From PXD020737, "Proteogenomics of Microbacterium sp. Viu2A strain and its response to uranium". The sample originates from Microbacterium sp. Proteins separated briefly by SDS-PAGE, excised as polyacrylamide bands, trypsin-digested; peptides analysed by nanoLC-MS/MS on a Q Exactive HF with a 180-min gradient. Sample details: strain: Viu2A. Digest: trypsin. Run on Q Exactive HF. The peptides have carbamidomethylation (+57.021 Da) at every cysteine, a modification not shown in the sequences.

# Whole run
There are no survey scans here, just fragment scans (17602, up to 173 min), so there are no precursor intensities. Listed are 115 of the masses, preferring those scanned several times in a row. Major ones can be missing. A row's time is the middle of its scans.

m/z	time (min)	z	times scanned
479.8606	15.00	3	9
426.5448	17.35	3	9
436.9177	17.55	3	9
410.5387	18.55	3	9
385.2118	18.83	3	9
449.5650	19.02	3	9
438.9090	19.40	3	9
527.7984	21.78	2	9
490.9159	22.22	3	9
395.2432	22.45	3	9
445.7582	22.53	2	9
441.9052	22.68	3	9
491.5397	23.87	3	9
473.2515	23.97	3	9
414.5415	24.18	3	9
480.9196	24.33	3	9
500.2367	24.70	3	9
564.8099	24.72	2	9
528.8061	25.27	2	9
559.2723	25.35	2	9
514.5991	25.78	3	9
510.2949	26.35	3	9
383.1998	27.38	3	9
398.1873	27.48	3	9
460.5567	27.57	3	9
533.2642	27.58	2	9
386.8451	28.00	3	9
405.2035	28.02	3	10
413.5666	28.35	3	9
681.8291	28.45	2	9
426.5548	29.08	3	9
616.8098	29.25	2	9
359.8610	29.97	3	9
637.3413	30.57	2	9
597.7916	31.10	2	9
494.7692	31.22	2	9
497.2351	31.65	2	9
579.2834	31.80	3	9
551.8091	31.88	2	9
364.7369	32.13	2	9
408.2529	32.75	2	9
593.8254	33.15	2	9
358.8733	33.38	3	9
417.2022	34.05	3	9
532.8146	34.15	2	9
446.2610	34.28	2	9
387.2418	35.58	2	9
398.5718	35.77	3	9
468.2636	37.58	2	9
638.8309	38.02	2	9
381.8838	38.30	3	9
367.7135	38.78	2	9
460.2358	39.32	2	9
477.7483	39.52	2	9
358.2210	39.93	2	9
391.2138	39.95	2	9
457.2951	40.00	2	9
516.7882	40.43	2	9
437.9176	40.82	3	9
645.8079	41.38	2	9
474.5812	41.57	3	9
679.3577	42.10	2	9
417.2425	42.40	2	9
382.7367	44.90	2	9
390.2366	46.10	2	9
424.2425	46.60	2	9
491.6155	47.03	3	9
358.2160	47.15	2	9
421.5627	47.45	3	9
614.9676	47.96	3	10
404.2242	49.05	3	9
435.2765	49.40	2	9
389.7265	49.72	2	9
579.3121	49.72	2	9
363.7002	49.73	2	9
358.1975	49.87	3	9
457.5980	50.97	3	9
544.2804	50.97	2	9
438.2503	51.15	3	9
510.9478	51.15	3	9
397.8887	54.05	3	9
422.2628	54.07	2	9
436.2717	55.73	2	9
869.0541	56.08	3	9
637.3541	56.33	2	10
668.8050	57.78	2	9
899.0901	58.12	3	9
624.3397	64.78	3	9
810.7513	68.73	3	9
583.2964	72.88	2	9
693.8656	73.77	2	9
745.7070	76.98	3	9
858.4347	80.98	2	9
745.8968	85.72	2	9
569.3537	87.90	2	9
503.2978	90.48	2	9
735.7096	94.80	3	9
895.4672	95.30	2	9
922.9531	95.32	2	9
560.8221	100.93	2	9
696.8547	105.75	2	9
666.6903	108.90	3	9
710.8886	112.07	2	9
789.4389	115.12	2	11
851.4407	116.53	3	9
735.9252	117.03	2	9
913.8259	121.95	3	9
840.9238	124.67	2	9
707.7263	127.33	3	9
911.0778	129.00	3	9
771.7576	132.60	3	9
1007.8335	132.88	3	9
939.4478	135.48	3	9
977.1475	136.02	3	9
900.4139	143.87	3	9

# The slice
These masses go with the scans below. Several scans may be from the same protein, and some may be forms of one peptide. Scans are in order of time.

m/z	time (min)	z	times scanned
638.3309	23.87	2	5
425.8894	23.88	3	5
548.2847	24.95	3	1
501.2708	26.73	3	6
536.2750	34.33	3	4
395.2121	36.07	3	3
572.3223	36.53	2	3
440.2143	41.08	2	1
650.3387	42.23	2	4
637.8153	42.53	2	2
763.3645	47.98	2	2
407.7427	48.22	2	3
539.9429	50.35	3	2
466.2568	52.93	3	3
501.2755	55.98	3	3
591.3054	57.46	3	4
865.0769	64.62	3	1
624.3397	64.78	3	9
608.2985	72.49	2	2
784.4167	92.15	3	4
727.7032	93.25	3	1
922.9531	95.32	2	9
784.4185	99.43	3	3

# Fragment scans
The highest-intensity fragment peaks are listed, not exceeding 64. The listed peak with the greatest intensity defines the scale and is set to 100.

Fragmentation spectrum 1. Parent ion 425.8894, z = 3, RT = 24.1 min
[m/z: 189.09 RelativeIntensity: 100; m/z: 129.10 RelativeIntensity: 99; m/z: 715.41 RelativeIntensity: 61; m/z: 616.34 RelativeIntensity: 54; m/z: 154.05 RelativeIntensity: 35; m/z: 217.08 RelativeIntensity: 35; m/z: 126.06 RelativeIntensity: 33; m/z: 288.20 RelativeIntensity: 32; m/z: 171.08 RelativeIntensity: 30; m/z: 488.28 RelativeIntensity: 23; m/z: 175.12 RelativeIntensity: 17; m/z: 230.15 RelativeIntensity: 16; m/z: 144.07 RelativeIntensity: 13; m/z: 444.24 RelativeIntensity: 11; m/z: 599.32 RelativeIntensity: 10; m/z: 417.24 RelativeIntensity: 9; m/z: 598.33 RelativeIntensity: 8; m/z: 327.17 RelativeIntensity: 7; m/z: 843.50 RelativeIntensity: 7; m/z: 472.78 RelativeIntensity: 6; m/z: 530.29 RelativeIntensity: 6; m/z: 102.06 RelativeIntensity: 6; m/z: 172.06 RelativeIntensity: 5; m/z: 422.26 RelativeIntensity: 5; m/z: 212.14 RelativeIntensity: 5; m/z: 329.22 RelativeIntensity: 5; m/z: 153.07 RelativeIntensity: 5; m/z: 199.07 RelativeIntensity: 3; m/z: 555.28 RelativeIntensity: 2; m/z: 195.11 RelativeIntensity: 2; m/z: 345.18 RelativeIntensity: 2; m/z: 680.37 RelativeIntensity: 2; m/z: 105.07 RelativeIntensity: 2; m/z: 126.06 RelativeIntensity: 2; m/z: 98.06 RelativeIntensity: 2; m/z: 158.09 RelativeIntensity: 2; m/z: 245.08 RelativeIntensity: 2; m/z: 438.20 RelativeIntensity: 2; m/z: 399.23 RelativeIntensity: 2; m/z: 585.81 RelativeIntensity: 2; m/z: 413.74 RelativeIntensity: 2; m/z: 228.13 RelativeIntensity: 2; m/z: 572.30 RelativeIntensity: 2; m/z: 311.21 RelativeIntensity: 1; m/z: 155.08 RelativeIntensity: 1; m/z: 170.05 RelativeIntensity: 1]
ID: SEDTKVQAELR (very strong)
Source protein: Large ribosomal subunit protein bL25 (rplY, A0A4Y4B805, Microbacterium maritypicum)
Peak assignments: immonium E (102.06), y1-NH3 (158.09), y1 (175.12), a2 (189.09), b2-H2O (199.07), internal-TK-H2O (212.14), b2 (217.08), internal-VQ (228.13), internal-TK (230.15), internal-ED (245.08), y2 (288.20), internal-TKV-H2O (311.21), internal-DTK-H2O (327.17), internal-TKV (329.22), internal-DTK (345.18), y3-H2O (399.23), y7-NH3^2 (413.74), y3 (417.24), y7^2 (422.26), internal-DTKV (444.24), y8^2 (472.78), y4 (488.28), y9^2 (530.29), y10-H2O^2 (585.81), y5-H2O (598.33), y5-NH3 (599.32), y5 (616.34), y6 (715.41), y7 (843.50)

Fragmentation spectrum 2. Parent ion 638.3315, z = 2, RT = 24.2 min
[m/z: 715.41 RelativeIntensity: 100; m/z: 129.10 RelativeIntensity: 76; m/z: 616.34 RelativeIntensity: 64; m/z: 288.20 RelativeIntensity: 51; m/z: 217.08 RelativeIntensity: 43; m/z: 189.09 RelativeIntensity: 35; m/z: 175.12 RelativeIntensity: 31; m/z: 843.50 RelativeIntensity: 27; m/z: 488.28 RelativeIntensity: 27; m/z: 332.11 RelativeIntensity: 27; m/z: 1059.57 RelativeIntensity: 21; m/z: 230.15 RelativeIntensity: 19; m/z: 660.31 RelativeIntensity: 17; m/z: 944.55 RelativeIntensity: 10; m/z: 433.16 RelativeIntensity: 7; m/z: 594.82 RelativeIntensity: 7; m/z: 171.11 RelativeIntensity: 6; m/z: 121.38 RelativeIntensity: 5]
The same neutral mass as scan 1, in a different charge state and at about the same time. Shared peaks include scan 1's b2, y1, y2, y4, y5, y6 and y7.
ID: SEDTKVQAELR (very strong)
Source protein: Large ribosomal subunit protein bL25 (rplY, A0A4Y4B805, Microbacterium maritypicum)
Peak assignments: y1 (175.12), a2 (189.09), b2 (217.08), internal-TK (230.15), y2 (288.20), b3 (332.11), b4 (433.16), y4 (488.28), y10^2 (594.82), y5 (616.34), b6 (660.31), y6 (715.41), y7 (843.50), y8 (944.55)

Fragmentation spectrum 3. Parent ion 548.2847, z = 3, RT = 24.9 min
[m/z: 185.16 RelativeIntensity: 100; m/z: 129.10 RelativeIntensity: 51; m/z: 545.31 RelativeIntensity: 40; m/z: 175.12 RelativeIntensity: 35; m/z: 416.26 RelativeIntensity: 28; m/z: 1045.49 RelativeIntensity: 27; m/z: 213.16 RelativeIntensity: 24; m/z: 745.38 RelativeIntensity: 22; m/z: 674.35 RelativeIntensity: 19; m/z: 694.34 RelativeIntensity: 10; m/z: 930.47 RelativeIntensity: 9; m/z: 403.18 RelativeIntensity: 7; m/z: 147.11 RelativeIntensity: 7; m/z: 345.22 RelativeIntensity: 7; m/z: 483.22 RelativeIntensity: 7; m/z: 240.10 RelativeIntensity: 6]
ID: IVEQKDANAEEAAVR (very strong)
Source protein: Bifunctional protein GlmU (glmU, A0AAD3ZY69, Microbacterium maritypicum)
Peak assignments: y1 (175.12), a2 (185.16), b2 (213.16), y3 (345.22), y4 (416.26), y5 (545.31), y6 (674.35), y7 (745.38), y9 (930.47), y10 (1045.49)

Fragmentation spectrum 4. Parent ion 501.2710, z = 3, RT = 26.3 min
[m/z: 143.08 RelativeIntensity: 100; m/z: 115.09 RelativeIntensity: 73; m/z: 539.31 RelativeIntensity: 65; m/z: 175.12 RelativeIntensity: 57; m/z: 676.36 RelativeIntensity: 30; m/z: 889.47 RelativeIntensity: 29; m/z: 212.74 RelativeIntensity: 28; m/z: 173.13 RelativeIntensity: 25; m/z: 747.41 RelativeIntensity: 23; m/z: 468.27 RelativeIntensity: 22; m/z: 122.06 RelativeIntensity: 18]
ID: AAQTVAAAAAHAGVHR (strong)
Source protein: SDR family oxidoreductase (F6W70_10895, A0AAD3X0M5, Microbacterium maritypicum)
Peak assignments: a2 (115.09), b2 (143.08), y1 (175.12), y4 (468.27), y5 (539.31), y6 (676.36), y7 (747.41), y9 (889.47)

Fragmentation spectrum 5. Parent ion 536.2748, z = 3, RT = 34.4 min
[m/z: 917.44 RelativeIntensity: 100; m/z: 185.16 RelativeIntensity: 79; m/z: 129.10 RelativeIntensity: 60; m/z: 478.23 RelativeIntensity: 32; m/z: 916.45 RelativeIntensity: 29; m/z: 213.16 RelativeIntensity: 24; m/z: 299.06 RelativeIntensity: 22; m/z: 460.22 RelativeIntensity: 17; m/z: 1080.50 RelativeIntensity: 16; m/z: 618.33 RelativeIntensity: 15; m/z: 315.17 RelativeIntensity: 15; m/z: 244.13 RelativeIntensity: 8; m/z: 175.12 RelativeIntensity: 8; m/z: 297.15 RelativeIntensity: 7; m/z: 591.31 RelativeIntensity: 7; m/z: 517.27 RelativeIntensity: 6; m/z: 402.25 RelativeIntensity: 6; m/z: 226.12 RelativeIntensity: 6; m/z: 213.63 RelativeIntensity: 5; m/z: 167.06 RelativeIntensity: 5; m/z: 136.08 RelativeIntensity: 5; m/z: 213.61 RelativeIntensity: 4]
ID: VLADKYPSDTN[Deamidated]VQR (strong)
Source protein: Elongation factor Tu (tuf, A0ACD4B3X4, Microbacterium maritypicum)
Peak assignments: immonium Y (136.08), y1 (175.12), a2 (185.16), b2 (213.16), internal-DK (244.13), internal-ADK (315.17), y3 (402.25), internal-ADKY (478.23), y4 (517.27), y5 (618.33), y8 (917.44), y9 (1080.50)

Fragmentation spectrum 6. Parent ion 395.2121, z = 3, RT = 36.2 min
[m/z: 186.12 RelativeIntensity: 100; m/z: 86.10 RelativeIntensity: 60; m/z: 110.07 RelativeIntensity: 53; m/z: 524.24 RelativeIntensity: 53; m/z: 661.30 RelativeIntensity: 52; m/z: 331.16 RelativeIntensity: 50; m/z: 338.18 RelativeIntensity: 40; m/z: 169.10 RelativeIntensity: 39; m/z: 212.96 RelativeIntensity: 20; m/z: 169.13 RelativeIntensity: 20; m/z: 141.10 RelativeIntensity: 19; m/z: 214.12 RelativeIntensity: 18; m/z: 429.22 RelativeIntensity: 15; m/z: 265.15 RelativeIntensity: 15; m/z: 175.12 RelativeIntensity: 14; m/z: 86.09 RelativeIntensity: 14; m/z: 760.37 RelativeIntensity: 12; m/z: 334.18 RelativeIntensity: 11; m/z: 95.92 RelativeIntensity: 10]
ID: NVLPVHGEYR (very strong)
Source protein: Ribonuclease J (rnj, A0A4Y4BDZ1, Microbacterium maritypicum)
Peak assignments: immonium L/I (86.10), immonium H (110.07), y1 (175.12), a2 (186.12), b2 (214.12), y5^2 (331.16), internal-PVH (334.18), y2 (338.18), y7^2 (429.22), y4 (524.24), y5 (661.30), y6 (760.37)

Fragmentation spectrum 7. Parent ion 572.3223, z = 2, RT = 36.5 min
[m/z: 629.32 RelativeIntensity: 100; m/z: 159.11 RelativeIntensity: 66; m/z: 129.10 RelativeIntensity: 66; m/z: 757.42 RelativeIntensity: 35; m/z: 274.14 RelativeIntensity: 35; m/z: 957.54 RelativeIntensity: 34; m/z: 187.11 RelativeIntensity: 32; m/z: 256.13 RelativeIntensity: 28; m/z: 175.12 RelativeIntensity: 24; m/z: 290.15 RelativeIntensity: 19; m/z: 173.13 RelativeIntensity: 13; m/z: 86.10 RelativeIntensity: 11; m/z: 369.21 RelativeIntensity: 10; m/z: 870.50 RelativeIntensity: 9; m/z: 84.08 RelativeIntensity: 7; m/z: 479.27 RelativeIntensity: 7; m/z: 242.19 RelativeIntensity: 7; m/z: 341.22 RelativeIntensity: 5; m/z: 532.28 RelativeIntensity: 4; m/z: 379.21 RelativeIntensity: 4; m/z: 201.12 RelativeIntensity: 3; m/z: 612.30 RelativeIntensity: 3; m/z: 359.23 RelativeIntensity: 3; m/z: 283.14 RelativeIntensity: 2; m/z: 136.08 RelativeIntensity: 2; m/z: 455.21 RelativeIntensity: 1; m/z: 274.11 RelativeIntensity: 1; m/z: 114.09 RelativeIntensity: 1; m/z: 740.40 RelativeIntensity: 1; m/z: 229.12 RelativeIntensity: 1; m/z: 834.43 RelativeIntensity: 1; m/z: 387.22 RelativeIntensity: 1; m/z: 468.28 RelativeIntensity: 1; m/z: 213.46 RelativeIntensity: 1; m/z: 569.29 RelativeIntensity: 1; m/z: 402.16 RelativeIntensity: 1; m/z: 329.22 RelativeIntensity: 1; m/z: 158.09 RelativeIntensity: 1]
ID: SVSIKPLEDR (very strong)
Source protein: Co-chaperone GroES (groES, A0ACD4B8W6, Microbacterium maritypicum)
Peak assignments: immonium K-NH3 (84.08), immonium L/I (86.10), y1-NH3 (158.09), a2 (159.11), internal-SI-CO (173.13), y1 (175.12), b2 (187.11), internal-SI (201.12), internal-IK (242.19), b3-H2O (256.13), b3 (274.14), y2 (290.15), internal-SIK (329.22), a4 (359.23), b4-H2O (369.21), y6^2 (379.21), b4 (387.22), y3-NH3 (402.16), internal-KPLE (468.28), y8^2 (479.27), y4 (532.28), y5-NH3 (612.30), y5 (629.32), y6-NH3 (740.40), y6 (757.42), y7 (870.50), y8 (957.54)

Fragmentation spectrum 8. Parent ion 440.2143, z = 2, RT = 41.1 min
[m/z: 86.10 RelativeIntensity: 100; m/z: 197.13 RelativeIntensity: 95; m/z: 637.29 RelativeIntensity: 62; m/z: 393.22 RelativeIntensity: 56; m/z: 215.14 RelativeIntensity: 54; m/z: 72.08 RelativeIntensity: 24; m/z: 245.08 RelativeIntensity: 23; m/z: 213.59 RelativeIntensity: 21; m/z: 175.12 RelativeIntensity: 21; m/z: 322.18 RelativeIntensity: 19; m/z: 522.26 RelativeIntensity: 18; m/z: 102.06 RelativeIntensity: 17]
ID: EIDEAFR (very strong)
Source protein: Class 1b ribonucleoside-diphosphate reductase subunit beta (nrdF, A0ACD4B3N1, Microbacterium maritypicum)
Peak assignments: immonium L/I (86.10), a1 (102.06), y1 (175.12), a2 (215.14), internal-DE (245.08), y2 (322.18), y3 (393.22), y4 (522.26), y5 (637.29)

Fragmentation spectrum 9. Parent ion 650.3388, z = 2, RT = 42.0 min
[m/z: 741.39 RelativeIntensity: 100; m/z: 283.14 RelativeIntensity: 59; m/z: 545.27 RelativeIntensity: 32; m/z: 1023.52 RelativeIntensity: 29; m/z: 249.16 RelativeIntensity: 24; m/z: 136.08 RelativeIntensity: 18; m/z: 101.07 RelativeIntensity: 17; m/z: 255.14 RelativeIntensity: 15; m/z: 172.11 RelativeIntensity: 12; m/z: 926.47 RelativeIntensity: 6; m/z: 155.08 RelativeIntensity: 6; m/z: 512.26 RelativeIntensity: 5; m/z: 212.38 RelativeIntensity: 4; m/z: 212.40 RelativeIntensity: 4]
ID: YLPGQPVPEGSR (strong)
Source protein: Aldo/keto reductase family protein (NMQ05_16150, A0ACD4B5G6, Microbacterium maritypicum)
Peak assignments: immonium Q (101.07), immonium Y (136.08), internal-PG (155.08), a2 (249.16), internal-PGQ (283.14), y10^2 (512.26), y5 (545.27), y7 (741.39), y9 (926.47), y10 (1023.52)

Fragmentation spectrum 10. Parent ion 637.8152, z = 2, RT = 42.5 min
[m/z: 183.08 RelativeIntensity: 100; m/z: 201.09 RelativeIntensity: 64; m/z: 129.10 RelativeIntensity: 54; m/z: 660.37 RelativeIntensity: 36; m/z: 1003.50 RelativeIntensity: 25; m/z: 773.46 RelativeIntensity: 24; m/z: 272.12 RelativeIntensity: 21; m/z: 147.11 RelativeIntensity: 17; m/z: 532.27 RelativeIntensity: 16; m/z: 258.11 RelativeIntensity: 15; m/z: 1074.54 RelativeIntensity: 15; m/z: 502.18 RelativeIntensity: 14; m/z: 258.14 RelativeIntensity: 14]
ID: [Acetyl]-SAADDIKNAAEK (very strong)
Source protein: CsbD family protein (NMQ05_15320, A0ACD4B4J5, Microbacterium maritypicum)
Peak assignments: y1-H2O (129.10), y1 (147.11), b2-H2O (183.08), b2 (201.09), internal-AAD (258.11), y2-H2O (258.14), b3 (272.12), b5 (502.18), y5 (532.27), y6 (660.37), y7 (773.46), y9 (1003.50), y10 (1074.54)

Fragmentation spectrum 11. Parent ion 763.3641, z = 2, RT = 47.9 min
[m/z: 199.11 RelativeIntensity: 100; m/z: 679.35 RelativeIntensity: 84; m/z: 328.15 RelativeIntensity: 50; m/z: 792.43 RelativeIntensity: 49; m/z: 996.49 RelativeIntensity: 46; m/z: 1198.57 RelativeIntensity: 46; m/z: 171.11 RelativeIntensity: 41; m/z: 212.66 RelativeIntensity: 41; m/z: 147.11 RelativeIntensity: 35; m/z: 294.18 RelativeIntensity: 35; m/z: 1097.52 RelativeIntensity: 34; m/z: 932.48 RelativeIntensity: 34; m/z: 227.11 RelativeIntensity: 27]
ID: TPETTGM[Oxidation]IGAEQFK (very strong)
Source protein: Phosphoglycerate dehydrogenase (serA, A0ACD4B1K4, Microbacterium maritypicum)
Peak assignments: y1 (147.11), a2 (171.11), b2 (199.11), y2 (294.18), b3 (328.15), y6 (679.35), y7 (792.43), y9-CH4SO (932.48), y9 (996.49), y10 (1097.52), y11 (1198.57)

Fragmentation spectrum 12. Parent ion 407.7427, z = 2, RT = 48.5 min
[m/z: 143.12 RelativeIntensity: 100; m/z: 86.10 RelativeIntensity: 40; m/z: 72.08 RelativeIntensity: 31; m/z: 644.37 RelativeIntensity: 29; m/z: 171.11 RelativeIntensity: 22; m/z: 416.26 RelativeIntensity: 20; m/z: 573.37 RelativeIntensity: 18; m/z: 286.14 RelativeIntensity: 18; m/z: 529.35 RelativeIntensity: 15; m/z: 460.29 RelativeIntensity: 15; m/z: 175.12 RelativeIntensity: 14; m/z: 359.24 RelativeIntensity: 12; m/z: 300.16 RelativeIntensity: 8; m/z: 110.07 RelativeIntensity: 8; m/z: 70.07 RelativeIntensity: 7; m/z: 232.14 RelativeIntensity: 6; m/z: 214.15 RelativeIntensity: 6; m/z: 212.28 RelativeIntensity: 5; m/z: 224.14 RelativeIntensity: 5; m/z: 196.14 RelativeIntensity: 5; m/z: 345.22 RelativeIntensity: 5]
ID: AVDLALGR (very strong)
Source protein: SDR family oxidoreductase (F6W70_10895, A0AAD3X0M5, Microbacterium maritypicum)
Peak assignments: immonium V (72.08), immonium L/I (86.10), a2 (143.12), b2 (171.11), y1 (175.12), y2 (232.14), b3 (286.14), internal-DLA (300.16), y3 (345.22), y4 (416.26), y5 (529.35), y6 (644.37)

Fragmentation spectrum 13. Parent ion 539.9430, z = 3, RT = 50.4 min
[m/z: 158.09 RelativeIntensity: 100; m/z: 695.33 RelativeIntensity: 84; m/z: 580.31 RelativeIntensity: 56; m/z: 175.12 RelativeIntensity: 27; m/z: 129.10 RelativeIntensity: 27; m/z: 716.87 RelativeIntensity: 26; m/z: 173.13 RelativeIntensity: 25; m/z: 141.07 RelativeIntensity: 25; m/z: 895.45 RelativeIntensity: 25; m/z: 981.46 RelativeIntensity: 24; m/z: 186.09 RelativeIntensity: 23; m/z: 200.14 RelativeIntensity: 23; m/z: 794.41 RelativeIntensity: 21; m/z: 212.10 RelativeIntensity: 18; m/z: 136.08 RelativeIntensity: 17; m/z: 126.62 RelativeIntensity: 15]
ID: NAFRPHTVDELYR (very strong)
Source protein: 1,4-dihydroxy-2-naphthoyl-CoA synthase (NMQ05_03820, A0ACD4B834, Microbacterium maritypicum)
Peak assignments: immonium Y (136.08), a2 (158.09), y1 (175.12), b2 (186.09), y4 (580.31), y5 (695.33), y11^2 (716.87), y6 (794.41), y7 (895.45)

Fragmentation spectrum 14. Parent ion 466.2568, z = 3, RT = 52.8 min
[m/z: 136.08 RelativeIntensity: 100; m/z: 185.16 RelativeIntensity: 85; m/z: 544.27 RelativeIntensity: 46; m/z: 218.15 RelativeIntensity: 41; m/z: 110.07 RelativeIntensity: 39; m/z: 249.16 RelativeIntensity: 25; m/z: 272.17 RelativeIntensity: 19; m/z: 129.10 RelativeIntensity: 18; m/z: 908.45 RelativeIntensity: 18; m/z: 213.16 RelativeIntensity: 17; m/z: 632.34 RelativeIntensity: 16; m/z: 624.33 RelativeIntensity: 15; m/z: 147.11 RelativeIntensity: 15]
ID: IVYLGGLHPNDAK (strong)
Source protein: SDR family oxidoreductase (F6W70_10895, A0AAD3X0M5, Microbacterium maritypicum)
Peak assignments: immonium H (110.07), y1-H2O (129.10), immonium Y (136.08), y1 (147.11), a2 (185.16), b2 (213.16), y2 (218.15), y5 (544.27), y9 (908.45)

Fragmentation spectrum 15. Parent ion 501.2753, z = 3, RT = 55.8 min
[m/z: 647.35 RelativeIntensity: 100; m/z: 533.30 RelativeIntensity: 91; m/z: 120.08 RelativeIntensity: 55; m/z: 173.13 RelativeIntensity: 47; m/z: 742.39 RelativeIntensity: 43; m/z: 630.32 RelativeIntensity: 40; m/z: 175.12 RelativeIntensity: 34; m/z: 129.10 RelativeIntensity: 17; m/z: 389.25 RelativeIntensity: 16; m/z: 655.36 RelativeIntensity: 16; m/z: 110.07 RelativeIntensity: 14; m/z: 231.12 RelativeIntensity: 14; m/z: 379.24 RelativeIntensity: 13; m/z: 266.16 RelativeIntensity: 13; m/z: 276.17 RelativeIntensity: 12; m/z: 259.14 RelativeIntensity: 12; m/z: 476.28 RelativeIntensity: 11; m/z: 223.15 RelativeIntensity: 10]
ID: KHIFESINGSLTR (very strong)
Source protein: Aldo/keto reductase family protein (NMQ05_16150, A0ACD4B5G6, Microbacterium maritypicum)
Peak assignments: immonium H (110.07), immonium F (120.08), y1 (175.12), y2-NH3 (259.14), b2 (266.16), y2 (276.17), b3 (379.24), y3 (389.25), y4 (476.28), y5 (533.30), y6-NH3 (630.32), y6 (647.35), b5 (655.36), b6 (742.39)

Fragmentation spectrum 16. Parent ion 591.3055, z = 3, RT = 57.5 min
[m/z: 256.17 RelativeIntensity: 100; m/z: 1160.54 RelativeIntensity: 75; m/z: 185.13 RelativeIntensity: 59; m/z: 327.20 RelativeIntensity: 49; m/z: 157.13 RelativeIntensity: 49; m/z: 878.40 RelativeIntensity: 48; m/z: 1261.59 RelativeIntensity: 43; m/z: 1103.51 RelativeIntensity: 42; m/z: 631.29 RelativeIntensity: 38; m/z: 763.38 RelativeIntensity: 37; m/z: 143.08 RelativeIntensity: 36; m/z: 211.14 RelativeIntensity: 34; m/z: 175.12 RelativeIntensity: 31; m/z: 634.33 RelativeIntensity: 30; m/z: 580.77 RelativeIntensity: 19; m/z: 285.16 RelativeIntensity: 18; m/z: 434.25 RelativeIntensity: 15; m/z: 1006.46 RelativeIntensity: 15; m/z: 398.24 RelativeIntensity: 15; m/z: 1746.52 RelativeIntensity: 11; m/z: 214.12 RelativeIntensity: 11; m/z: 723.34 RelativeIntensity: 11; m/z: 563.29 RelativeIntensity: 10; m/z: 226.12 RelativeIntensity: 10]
ID: AAIAALTGPQDEAEKMR (very strong)
Source protein: Aminotransferase (F6W70_03125, A0AAD3ZZ84, Microbacterium maritypicum)
Peak assignments: b2 (143.08), internal-AI-CO (157.13), y1 (175.12), internal-AI (185.13), internal-PQ (226.12), b3 (256.17), b4 (327.20), b5 (398.24), y3 (434.25), y4 (563.29), y10^2 (580.77), y11^2 (631.29), y5 (634.33), y13^2 (723.34), y6 (763.38), y7 (878.40), y8 (1006.46), y9 (1103.51), y10 (1160.54), y11 (1261.59)

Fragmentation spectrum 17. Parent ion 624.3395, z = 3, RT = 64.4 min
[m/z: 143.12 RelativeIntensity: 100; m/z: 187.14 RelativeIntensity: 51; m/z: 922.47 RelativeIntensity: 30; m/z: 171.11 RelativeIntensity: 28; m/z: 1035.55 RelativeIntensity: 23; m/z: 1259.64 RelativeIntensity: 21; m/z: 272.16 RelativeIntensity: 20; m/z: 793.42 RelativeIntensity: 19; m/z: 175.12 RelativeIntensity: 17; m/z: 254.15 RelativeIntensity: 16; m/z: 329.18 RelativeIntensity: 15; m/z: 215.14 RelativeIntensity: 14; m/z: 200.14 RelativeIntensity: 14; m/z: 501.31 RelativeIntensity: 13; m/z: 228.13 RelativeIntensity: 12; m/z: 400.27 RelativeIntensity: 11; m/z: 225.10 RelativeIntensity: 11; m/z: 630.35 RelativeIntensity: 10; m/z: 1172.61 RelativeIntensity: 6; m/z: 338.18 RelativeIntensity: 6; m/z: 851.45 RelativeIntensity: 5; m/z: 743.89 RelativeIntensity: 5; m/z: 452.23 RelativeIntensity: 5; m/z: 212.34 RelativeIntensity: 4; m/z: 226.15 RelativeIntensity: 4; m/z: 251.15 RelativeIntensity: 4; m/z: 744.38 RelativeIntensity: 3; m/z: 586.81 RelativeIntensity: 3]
ID: GITINISHIEYETPKR (very strong)
Source protein: Elongation factor Tu (tuf, A0ACD4B3X4, Microbacterium maritypicum)
Peak assignments: a2 (143.12), b2 (171.11), y1 (175.12), internal-IT-CO (187.14), internal-IN-CO (200.14), internal-IT (215.14), internal-SH (225.10), internal-PK (226.15), internal-IN (228.13), internal-HI (251.15), b3-H2O (254.15), b3 (272.16), internal-TIN (329.18), internal-ISH (338.18), y3 (400.27), internal-NISH (452.23), y4 (501.31), y9^2 (586.81), y5 (630.35), y12^2 (743.89), y6 (793.42), y7 (922.47), y8 (1035.55), y9 (1172.61), y10 (1259.64)

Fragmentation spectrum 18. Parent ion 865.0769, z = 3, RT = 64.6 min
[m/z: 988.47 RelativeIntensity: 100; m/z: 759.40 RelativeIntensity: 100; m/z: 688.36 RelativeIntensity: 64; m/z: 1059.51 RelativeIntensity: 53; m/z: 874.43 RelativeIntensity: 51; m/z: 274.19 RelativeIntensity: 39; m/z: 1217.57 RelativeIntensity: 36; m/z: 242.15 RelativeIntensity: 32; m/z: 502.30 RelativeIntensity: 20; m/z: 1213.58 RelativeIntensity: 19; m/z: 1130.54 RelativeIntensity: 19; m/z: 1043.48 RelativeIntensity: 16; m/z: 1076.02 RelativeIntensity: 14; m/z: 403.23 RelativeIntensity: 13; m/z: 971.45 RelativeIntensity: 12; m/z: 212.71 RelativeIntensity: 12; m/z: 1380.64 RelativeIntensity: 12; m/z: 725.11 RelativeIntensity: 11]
ID: GLASDGGEQRLEYSAANDAGEVEVR (very strong)
Source protein: Protein translocase subunit SecA (secA, A0AAJ5V9M0, Microbacterium maritypicum)
Peak assignments: b3 (242.15), y2 (274.19), y3 (403.23), y4 (502.30), y6 (688.36), y7 (759.40), y8 (874.43), b10 (971.45), y9 (988.47), y10 (1059.51), y11 (1130.54), b12 (1213.58), y12 (1217.57), y13 (1380.64)

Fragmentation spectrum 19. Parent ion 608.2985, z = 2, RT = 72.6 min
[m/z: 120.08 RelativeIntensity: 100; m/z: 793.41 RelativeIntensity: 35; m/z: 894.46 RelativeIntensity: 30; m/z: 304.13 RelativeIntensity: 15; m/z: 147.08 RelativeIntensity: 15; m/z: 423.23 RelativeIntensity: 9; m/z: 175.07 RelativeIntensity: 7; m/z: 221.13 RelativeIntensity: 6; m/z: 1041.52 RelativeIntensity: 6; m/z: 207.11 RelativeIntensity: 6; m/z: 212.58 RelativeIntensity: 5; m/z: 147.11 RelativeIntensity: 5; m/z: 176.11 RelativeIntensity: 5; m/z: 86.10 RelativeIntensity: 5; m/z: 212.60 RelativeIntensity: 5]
ID: SSFTGAELFEK (very strong)
Source protein: Phosphoglycerate dehydrogenase (serA, A0ACD4B1K4, Microbacterium maritypicum)
Peak assignments: immonium L/I (86.10), immonium F (120.08), a2 (147.08), y1 (147.11), b2 (175.07), b3-H2O (304.13), y3 (423.23), y7 (793.41), y8 (894.46), y9 (1041.52)

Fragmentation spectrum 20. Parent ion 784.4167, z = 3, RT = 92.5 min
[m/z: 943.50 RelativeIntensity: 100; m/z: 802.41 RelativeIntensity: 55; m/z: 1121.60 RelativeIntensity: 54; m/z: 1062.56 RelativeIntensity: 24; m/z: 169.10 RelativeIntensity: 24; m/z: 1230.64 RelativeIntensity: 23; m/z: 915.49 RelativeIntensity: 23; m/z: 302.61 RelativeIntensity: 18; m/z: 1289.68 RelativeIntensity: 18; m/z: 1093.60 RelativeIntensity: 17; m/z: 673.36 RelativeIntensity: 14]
ID: GLLDARPEPTAPAFIENGVEVR (weak)
Source protein: Glucose-6-phosphate isomerase (pgi, A0A4Y4BCR0, Microbacterium maritypicum), if the peptide is right
Peak assignments: internal-AP (169.10), y6 (673.36), y7 (802.41), y8 (915.49), y9 (1062.56), a11 (1093.60), b11 (1121.60), y11 (1230.64), b13 (1289.68)

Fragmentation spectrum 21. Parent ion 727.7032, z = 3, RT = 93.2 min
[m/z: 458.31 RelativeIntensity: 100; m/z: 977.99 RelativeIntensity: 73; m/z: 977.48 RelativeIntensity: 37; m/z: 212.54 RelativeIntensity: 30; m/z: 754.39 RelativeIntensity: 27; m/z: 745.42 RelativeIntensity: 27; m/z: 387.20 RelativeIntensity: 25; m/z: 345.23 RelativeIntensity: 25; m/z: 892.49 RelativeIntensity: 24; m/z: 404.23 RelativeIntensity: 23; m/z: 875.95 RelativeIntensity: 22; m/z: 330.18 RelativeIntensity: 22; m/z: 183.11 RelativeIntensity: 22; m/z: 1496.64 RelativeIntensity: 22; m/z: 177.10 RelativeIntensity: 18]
ID: AGVGFAGDLRDETFATDIVAR (strong)
Source protein: NAD(P)-dependent oxidoreductase (F6W70_02500, A0A4Y4B7C3, Microbacterium maritypicum)
Peak assignments: y3 (345.23), y4 (458.31), y7 (745.42), y8 (892.49), y18^2 (977.48), y18^2+i (977.99)

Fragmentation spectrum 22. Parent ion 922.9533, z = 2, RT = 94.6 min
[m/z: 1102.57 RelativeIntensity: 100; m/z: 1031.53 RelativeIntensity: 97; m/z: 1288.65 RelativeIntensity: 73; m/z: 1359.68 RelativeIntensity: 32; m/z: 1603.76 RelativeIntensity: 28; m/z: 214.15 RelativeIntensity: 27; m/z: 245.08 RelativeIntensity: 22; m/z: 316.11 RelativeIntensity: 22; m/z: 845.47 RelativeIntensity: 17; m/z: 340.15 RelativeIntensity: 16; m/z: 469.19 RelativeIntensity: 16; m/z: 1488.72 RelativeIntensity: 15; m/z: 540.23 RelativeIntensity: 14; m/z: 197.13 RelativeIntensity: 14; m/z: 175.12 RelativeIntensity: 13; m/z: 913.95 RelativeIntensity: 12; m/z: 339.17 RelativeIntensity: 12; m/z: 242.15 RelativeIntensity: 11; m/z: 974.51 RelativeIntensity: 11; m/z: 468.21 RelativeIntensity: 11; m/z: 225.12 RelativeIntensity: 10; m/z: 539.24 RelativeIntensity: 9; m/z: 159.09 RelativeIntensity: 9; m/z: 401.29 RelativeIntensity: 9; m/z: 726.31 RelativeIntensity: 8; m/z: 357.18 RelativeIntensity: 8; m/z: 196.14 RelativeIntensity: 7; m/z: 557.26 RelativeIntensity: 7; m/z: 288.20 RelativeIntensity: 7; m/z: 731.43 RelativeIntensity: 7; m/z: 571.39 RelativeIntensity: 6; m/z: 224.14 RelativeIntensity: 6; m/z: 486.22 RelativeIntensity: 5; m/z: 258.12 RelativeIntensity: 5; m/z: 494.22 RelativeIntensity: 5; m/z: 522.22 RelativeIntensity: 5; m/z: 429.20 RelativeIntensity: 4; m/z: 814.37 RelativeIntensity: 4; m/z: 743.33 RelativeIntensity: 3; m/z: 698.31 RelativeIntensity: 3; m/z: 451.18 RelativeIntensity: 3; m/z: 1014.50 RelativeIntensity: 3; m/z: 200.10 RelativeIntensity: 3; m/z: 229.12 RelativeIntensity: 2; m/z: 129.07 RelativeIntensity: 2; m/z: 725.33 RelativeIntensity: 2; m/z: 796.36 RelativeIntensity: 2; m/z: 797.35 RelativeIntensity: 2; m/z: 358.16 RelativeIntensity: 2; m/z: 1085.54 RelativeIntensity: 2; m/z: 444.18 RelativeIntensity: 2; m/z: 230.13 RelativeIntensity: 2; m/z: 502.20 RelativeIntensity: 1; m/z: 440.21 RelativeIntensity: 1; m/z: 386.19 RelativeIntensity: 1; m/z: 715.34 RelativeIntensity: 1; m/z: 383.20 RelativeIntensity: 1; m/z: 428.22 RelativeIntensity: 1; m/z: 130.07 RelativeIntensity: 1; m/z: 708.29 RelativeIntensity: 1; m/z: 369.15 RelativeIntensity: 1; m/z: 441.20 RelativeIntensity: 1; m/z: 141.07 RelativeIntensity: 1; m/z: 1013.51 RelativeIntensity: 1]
ID: QLDEAWAGENCGLLLR (very strong)
Source protein: Elongation factor Tu (tuf, A0ACD4B3X4, Microbacterium maritypicum)
Peak assignments: internal-AG (129.07), immonium W (159.09), y1 (175.12), a2 (214.15), b2-H2O (224.14), b2-NH3 (225.12), internal-LD (229.12), internal-AW-CO (230.13), b2 (242.15), internal-DE (245.08), internal-AW (258.12), y2 (288.20), internal-DEA (316.11), b3-H2O (339.17), b3-NH3 (340.15), b3 (357.18), internal-LDE (358.16), y3 (401.29), internal-LDEA (429.20), b4-H2O (468.21), b4-NH3 (469.19), b4 (486.22), b5-H2O (539.24), b5-NH3 (540.23), b5 (557.26), y5 (571.39), a6 (715.34), b6-H2O (725.33), b6-NH3 (726.31), y6 (731.43), b6 (743.33), b7-H2O (796.36), b7-NH3 (797.35), b7 (814.37), y7 (845.47), prec-H2O^2 (913.95), y8 (974.51), y9-H2O (1013.51), y9-NH3 (1014.50), y9 (1031.53), y10-NH3 (1085.54), y10 (1102.57), y11 (1288.65), y12 (1359.68), y13 (1488.72), y14 (1603.76)

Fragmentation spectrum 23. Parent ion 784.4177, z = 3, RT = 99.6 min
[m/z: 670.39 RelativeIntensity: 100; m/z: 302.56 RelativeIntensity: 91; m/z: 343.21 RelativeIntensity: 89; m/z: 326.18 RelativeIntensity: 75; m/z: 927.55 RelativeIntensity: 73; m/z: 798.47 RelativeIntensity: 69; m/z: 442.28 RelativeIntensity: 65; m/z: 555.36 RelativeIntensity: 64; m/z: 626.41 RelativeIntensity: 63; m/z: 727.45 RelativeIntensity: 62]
ID: VSLRDVPWDGEAVEATALVPAR (strong)
Source protein: Beta sliding clamp (MLI01_01620, A0A4Y4B4R4, Microbacterium maritypicum)
Peak assignments: y3-NH3 (326.18), y3 (343.21), y4 (442.28), y5 (555.36), b6 (670.39), y7 (727.45)

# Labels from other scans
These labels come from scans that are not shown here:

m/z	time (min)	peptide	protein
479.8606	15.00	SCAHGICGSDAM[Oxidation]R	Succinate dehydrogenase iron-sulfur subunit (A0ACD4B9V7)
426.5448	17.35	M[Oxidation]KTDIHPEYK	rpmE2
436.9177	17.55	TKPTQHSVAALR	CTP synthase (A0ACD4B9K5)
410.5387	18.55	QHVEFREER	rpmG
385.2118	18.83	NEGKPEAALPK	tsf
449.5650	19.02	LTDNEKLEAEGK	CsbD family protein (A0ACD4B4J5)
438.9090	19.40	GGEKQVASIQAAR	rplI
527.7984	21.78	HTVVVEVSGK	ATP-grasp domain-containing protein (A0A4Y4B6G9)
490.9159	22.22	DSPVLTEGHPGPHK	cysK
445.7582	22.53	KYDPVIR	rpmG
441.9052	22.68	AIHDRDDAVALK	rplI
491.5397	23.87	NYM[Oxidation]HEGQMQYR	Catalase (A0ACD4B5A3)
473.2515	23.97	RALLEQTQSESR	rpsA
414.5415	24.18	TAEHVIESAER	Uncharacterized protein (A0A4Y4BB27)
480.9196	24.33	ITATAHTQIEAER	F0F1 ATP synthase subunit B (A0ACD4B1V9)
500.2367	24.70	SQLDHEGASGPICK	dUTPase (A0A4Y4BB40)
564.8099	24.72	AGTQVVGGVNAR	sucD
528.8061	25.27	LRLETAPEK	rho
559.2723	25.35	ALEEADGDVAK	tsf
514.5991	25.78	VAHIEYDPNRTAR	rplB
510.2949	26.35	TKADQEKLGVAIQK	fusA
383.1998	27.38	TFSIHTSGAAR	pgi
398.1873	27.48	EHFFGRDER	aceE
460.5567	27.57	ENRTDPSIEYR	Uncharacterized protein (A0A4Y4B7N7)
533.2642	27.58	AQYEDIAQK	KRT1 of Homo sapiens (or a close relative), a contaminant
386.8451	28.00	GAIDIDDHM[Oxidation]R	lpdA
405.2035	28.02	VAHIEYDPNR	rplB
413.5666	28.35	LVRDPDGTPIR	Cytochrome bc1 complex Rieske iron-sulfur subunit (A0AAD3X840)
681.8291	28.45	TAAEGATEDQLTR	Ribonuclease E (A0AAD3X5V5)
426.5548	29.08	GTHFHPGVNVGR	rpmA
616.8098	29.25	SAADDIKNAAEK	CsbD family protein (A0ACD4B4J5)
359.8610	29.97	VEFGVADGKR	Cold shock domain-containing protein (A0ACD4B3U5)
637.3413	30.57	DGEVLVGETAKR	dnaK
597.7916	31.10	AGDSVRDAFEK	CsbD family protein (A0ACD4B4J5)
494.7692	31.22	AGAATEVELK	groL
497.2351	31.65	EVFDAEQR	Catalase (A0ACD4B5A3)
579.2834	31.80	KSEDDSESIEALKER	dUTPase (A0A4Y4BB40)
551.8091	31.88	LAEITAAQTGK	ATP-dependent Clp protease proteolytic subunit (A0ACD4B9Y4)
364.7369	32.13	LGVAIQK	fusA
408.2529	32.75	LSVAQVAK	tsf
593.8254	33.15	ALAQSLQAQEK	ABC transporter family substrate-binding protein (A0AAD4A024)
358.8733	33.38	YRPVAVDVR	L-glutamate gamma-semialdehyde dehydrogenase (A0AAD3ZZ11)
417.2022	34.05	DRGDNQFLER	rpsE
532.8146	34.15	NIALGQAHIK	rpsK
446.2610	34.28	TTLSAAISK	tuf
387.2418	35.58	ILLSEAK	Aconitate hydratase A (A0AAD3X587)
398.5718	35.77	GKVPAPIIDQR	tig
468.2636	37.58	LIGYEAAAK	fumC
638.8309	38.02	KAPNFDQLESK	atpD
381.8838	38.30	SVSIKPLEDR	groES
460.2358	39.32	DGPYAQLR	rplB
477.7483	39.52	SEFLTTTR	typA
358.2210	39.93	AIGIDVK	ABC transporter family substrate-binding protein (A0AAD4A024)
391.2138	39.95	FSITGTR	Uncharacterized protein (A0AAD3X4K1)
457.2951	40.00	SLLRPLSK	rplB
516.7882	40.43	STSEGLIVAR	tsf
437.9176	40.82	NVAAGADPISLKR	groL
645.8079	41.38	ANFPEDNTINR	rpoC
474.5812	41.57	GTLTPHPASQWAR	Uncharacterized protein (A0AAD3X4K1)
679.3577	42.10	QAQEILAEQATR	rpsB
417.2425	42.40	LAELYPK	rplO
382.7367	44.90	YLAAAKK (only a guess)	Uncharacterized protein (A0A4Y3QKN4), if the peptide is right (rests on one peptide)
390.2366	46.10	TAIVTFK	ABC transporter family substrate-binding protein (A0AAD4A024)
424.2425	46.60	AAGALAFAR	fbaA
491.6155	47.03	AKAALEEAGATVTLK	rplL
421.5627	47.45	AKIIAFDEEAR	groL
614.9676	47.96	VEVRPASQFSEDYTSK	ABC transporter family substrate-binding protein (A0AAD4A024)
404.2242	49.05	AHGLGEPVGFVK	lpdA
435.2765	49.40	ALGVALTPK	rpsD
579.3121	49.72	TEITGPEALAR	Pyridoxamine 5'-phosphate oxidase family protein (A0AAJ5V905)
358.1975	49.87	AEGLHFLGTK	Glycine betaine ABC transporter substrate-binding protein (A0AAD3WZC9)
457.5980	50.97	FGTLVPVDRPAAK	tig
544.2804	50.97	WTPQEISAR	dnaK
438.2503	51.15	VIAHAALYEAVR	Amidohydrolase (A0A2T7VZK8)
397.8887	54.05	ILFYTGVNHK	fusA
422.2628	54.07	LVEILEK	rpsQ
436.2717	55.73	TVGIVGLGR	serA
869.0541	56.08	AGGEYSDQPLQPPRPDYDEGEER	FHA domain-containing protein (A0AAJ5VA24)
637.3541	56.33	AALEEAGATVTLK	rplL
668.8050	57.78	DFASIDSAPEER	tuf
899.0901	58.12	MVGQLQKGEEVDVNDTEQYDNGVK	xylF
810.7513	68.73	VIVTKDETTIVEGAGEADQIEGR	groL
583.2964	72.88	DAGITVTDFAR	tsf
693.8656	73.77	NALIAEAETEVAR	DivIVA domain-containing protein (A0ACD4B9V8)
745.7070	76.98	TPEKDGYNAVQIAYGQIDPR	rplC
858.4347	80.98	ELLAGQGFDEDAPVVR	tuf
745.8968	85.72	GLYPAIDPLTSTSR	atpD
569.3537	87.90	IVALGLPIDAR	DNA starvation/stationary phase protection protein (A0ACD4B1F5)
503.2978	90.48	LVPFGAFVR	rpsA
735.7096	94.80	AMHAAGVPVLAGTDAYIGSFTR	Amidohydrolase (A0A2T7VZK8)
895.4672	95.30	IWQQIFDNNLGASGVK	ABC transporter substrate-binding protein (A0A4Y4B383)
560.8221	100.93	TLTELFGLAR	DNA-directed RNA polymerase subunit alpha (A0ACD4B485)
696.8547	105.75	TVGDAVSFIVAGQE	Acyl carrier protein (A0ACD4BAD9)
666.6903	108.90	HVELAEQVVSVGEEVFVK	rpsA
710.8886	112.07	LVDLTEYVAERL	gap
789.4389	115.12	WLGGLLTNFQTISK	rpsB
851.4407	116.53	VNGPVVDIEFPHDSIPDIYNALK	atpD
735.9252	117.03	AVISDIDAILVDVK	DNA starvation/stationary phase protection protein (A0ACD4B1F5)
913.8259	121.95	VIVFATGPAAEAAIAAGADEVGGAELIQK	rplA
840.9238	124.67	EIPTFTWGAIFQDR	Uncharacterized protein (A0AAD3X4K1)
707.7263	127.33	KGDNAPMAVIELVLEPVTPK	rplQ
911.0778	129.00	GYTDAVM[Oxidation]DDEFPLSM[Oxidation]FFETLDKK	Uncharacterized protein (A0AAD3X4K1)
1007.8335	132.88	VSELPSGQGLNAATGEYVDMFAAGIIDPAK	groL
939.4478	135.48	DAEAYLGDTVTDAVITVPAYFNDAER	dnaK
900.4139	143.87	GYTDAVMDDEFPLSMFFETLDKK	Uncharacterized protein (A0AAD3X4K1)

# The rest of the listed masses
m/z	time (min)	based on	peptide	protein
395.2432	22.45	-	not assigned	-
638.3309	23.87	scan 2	SEDTKVQAELR	rplY
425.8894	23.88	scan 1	SEDTKVQAELR	rplY
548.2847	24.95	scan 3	IVEQKDANAEEAAVR	glmU
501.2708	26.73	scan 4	AAQTVAAAAAHAGVHR	SDR family oxidoreductase (A0AAD3X0M5)
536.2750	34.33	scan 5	VLADKYPSDTN[Deamidated]VQR	tuf
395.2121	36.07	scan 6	NVLPVHGEYR	rnj
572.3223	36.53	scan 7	SVSIKPLEDR	groES
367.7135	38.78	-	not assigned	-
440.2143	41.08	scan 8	EIDEAFR	nrdF
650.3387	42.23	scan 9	YLPGQPVPEGSR	Aldo/keto reductase family protein (A0ACD4B5G6)
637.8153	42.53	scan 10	[Acetyl]-SAADDIKNAAEK	CsbD family protein (A0ACD4B4J5)
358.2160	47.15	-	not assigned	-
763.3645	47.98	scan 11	TPETTGM[Oxidation]IGAEQFK	serA
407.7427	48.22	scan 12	AVDLALGR	SDR family oxidoreductase (A0AAD3X0M5)
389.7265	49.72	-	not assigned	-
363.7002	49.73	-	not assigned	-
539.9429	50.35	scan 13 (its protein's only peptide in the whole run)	NAFRPHTVDELYR	1,4-dihydroxy-2-naphthoyl-CoA synthase (A0ACD4B834) (rests on one peptide)
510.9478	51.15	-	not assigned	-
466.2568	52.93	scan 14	IVYLGGLHPNDAK	SDR family oxidoreductase (A0AAD3X0M5)
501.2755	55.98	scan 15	KHIFESINGSLTR	Aldo/keto reductase family protein (A0ACD4B5G6)
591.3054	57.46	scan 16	AAIAALTGPQDEAEKMR	Aminotransferase (A0AAD3ZZ84)
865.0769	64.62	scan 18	GLASDGGEQRLEYSAANDAGEVEVR	secA
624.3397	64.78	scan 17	GITINISHIEYETPKR	tuf
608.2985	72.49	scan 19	SSFTGAELFEK	serA
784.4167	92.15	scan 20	GLLDARPEPTAPAFIENGVEVR (uncertain)	pgi, if the peptide is right
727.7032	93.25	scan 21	AGVGFAGDLRDETFATDIVAR	NAD(P)-dependent oxidoreductase (A0A4Y4B7C3)
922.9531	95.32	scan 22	QLDEAWAGENCGLLLR	tuf
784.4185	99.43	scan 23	VSLRDVPWDGEAVEATALVPAR	Beta sliding clamp (A0A4Y4B4R4)
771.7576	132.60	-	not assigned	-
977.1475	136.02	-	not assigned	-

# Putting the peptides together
- Scans 4, 12 and 14: 3 peptides of SDR family oxidoreductase (F6W70_10895, A0AAD3X0M5, Microbacterium maritypicum). These scans cover residues 113-141 and 317-324 of its 514 residues.
- Scans 5, 17 and 22: 3 peptides of Elongation factor Tu (tuf, A0ACD4B3X4, Microbacterium maritypicum). These scans cover residues 35-48, 63-78 and 267-282 of its 396 residues.
- Scans 9 and 15: 2 peptides of Aldo/keto reductase family protein (NMQ05_16150, A0ACD4B5G6, Microbacterium maritypicum). These scans cover residues 99-111 and 218-229 of its 337 residues.
- Scans 11 and 19: 2 peptides of Phosphoglycerate dehydrogenase (serA, A0ACD4B1K4, Microbacterium maritypicum). These scans cover residues 132-142 and 206-219 of its 534 residues.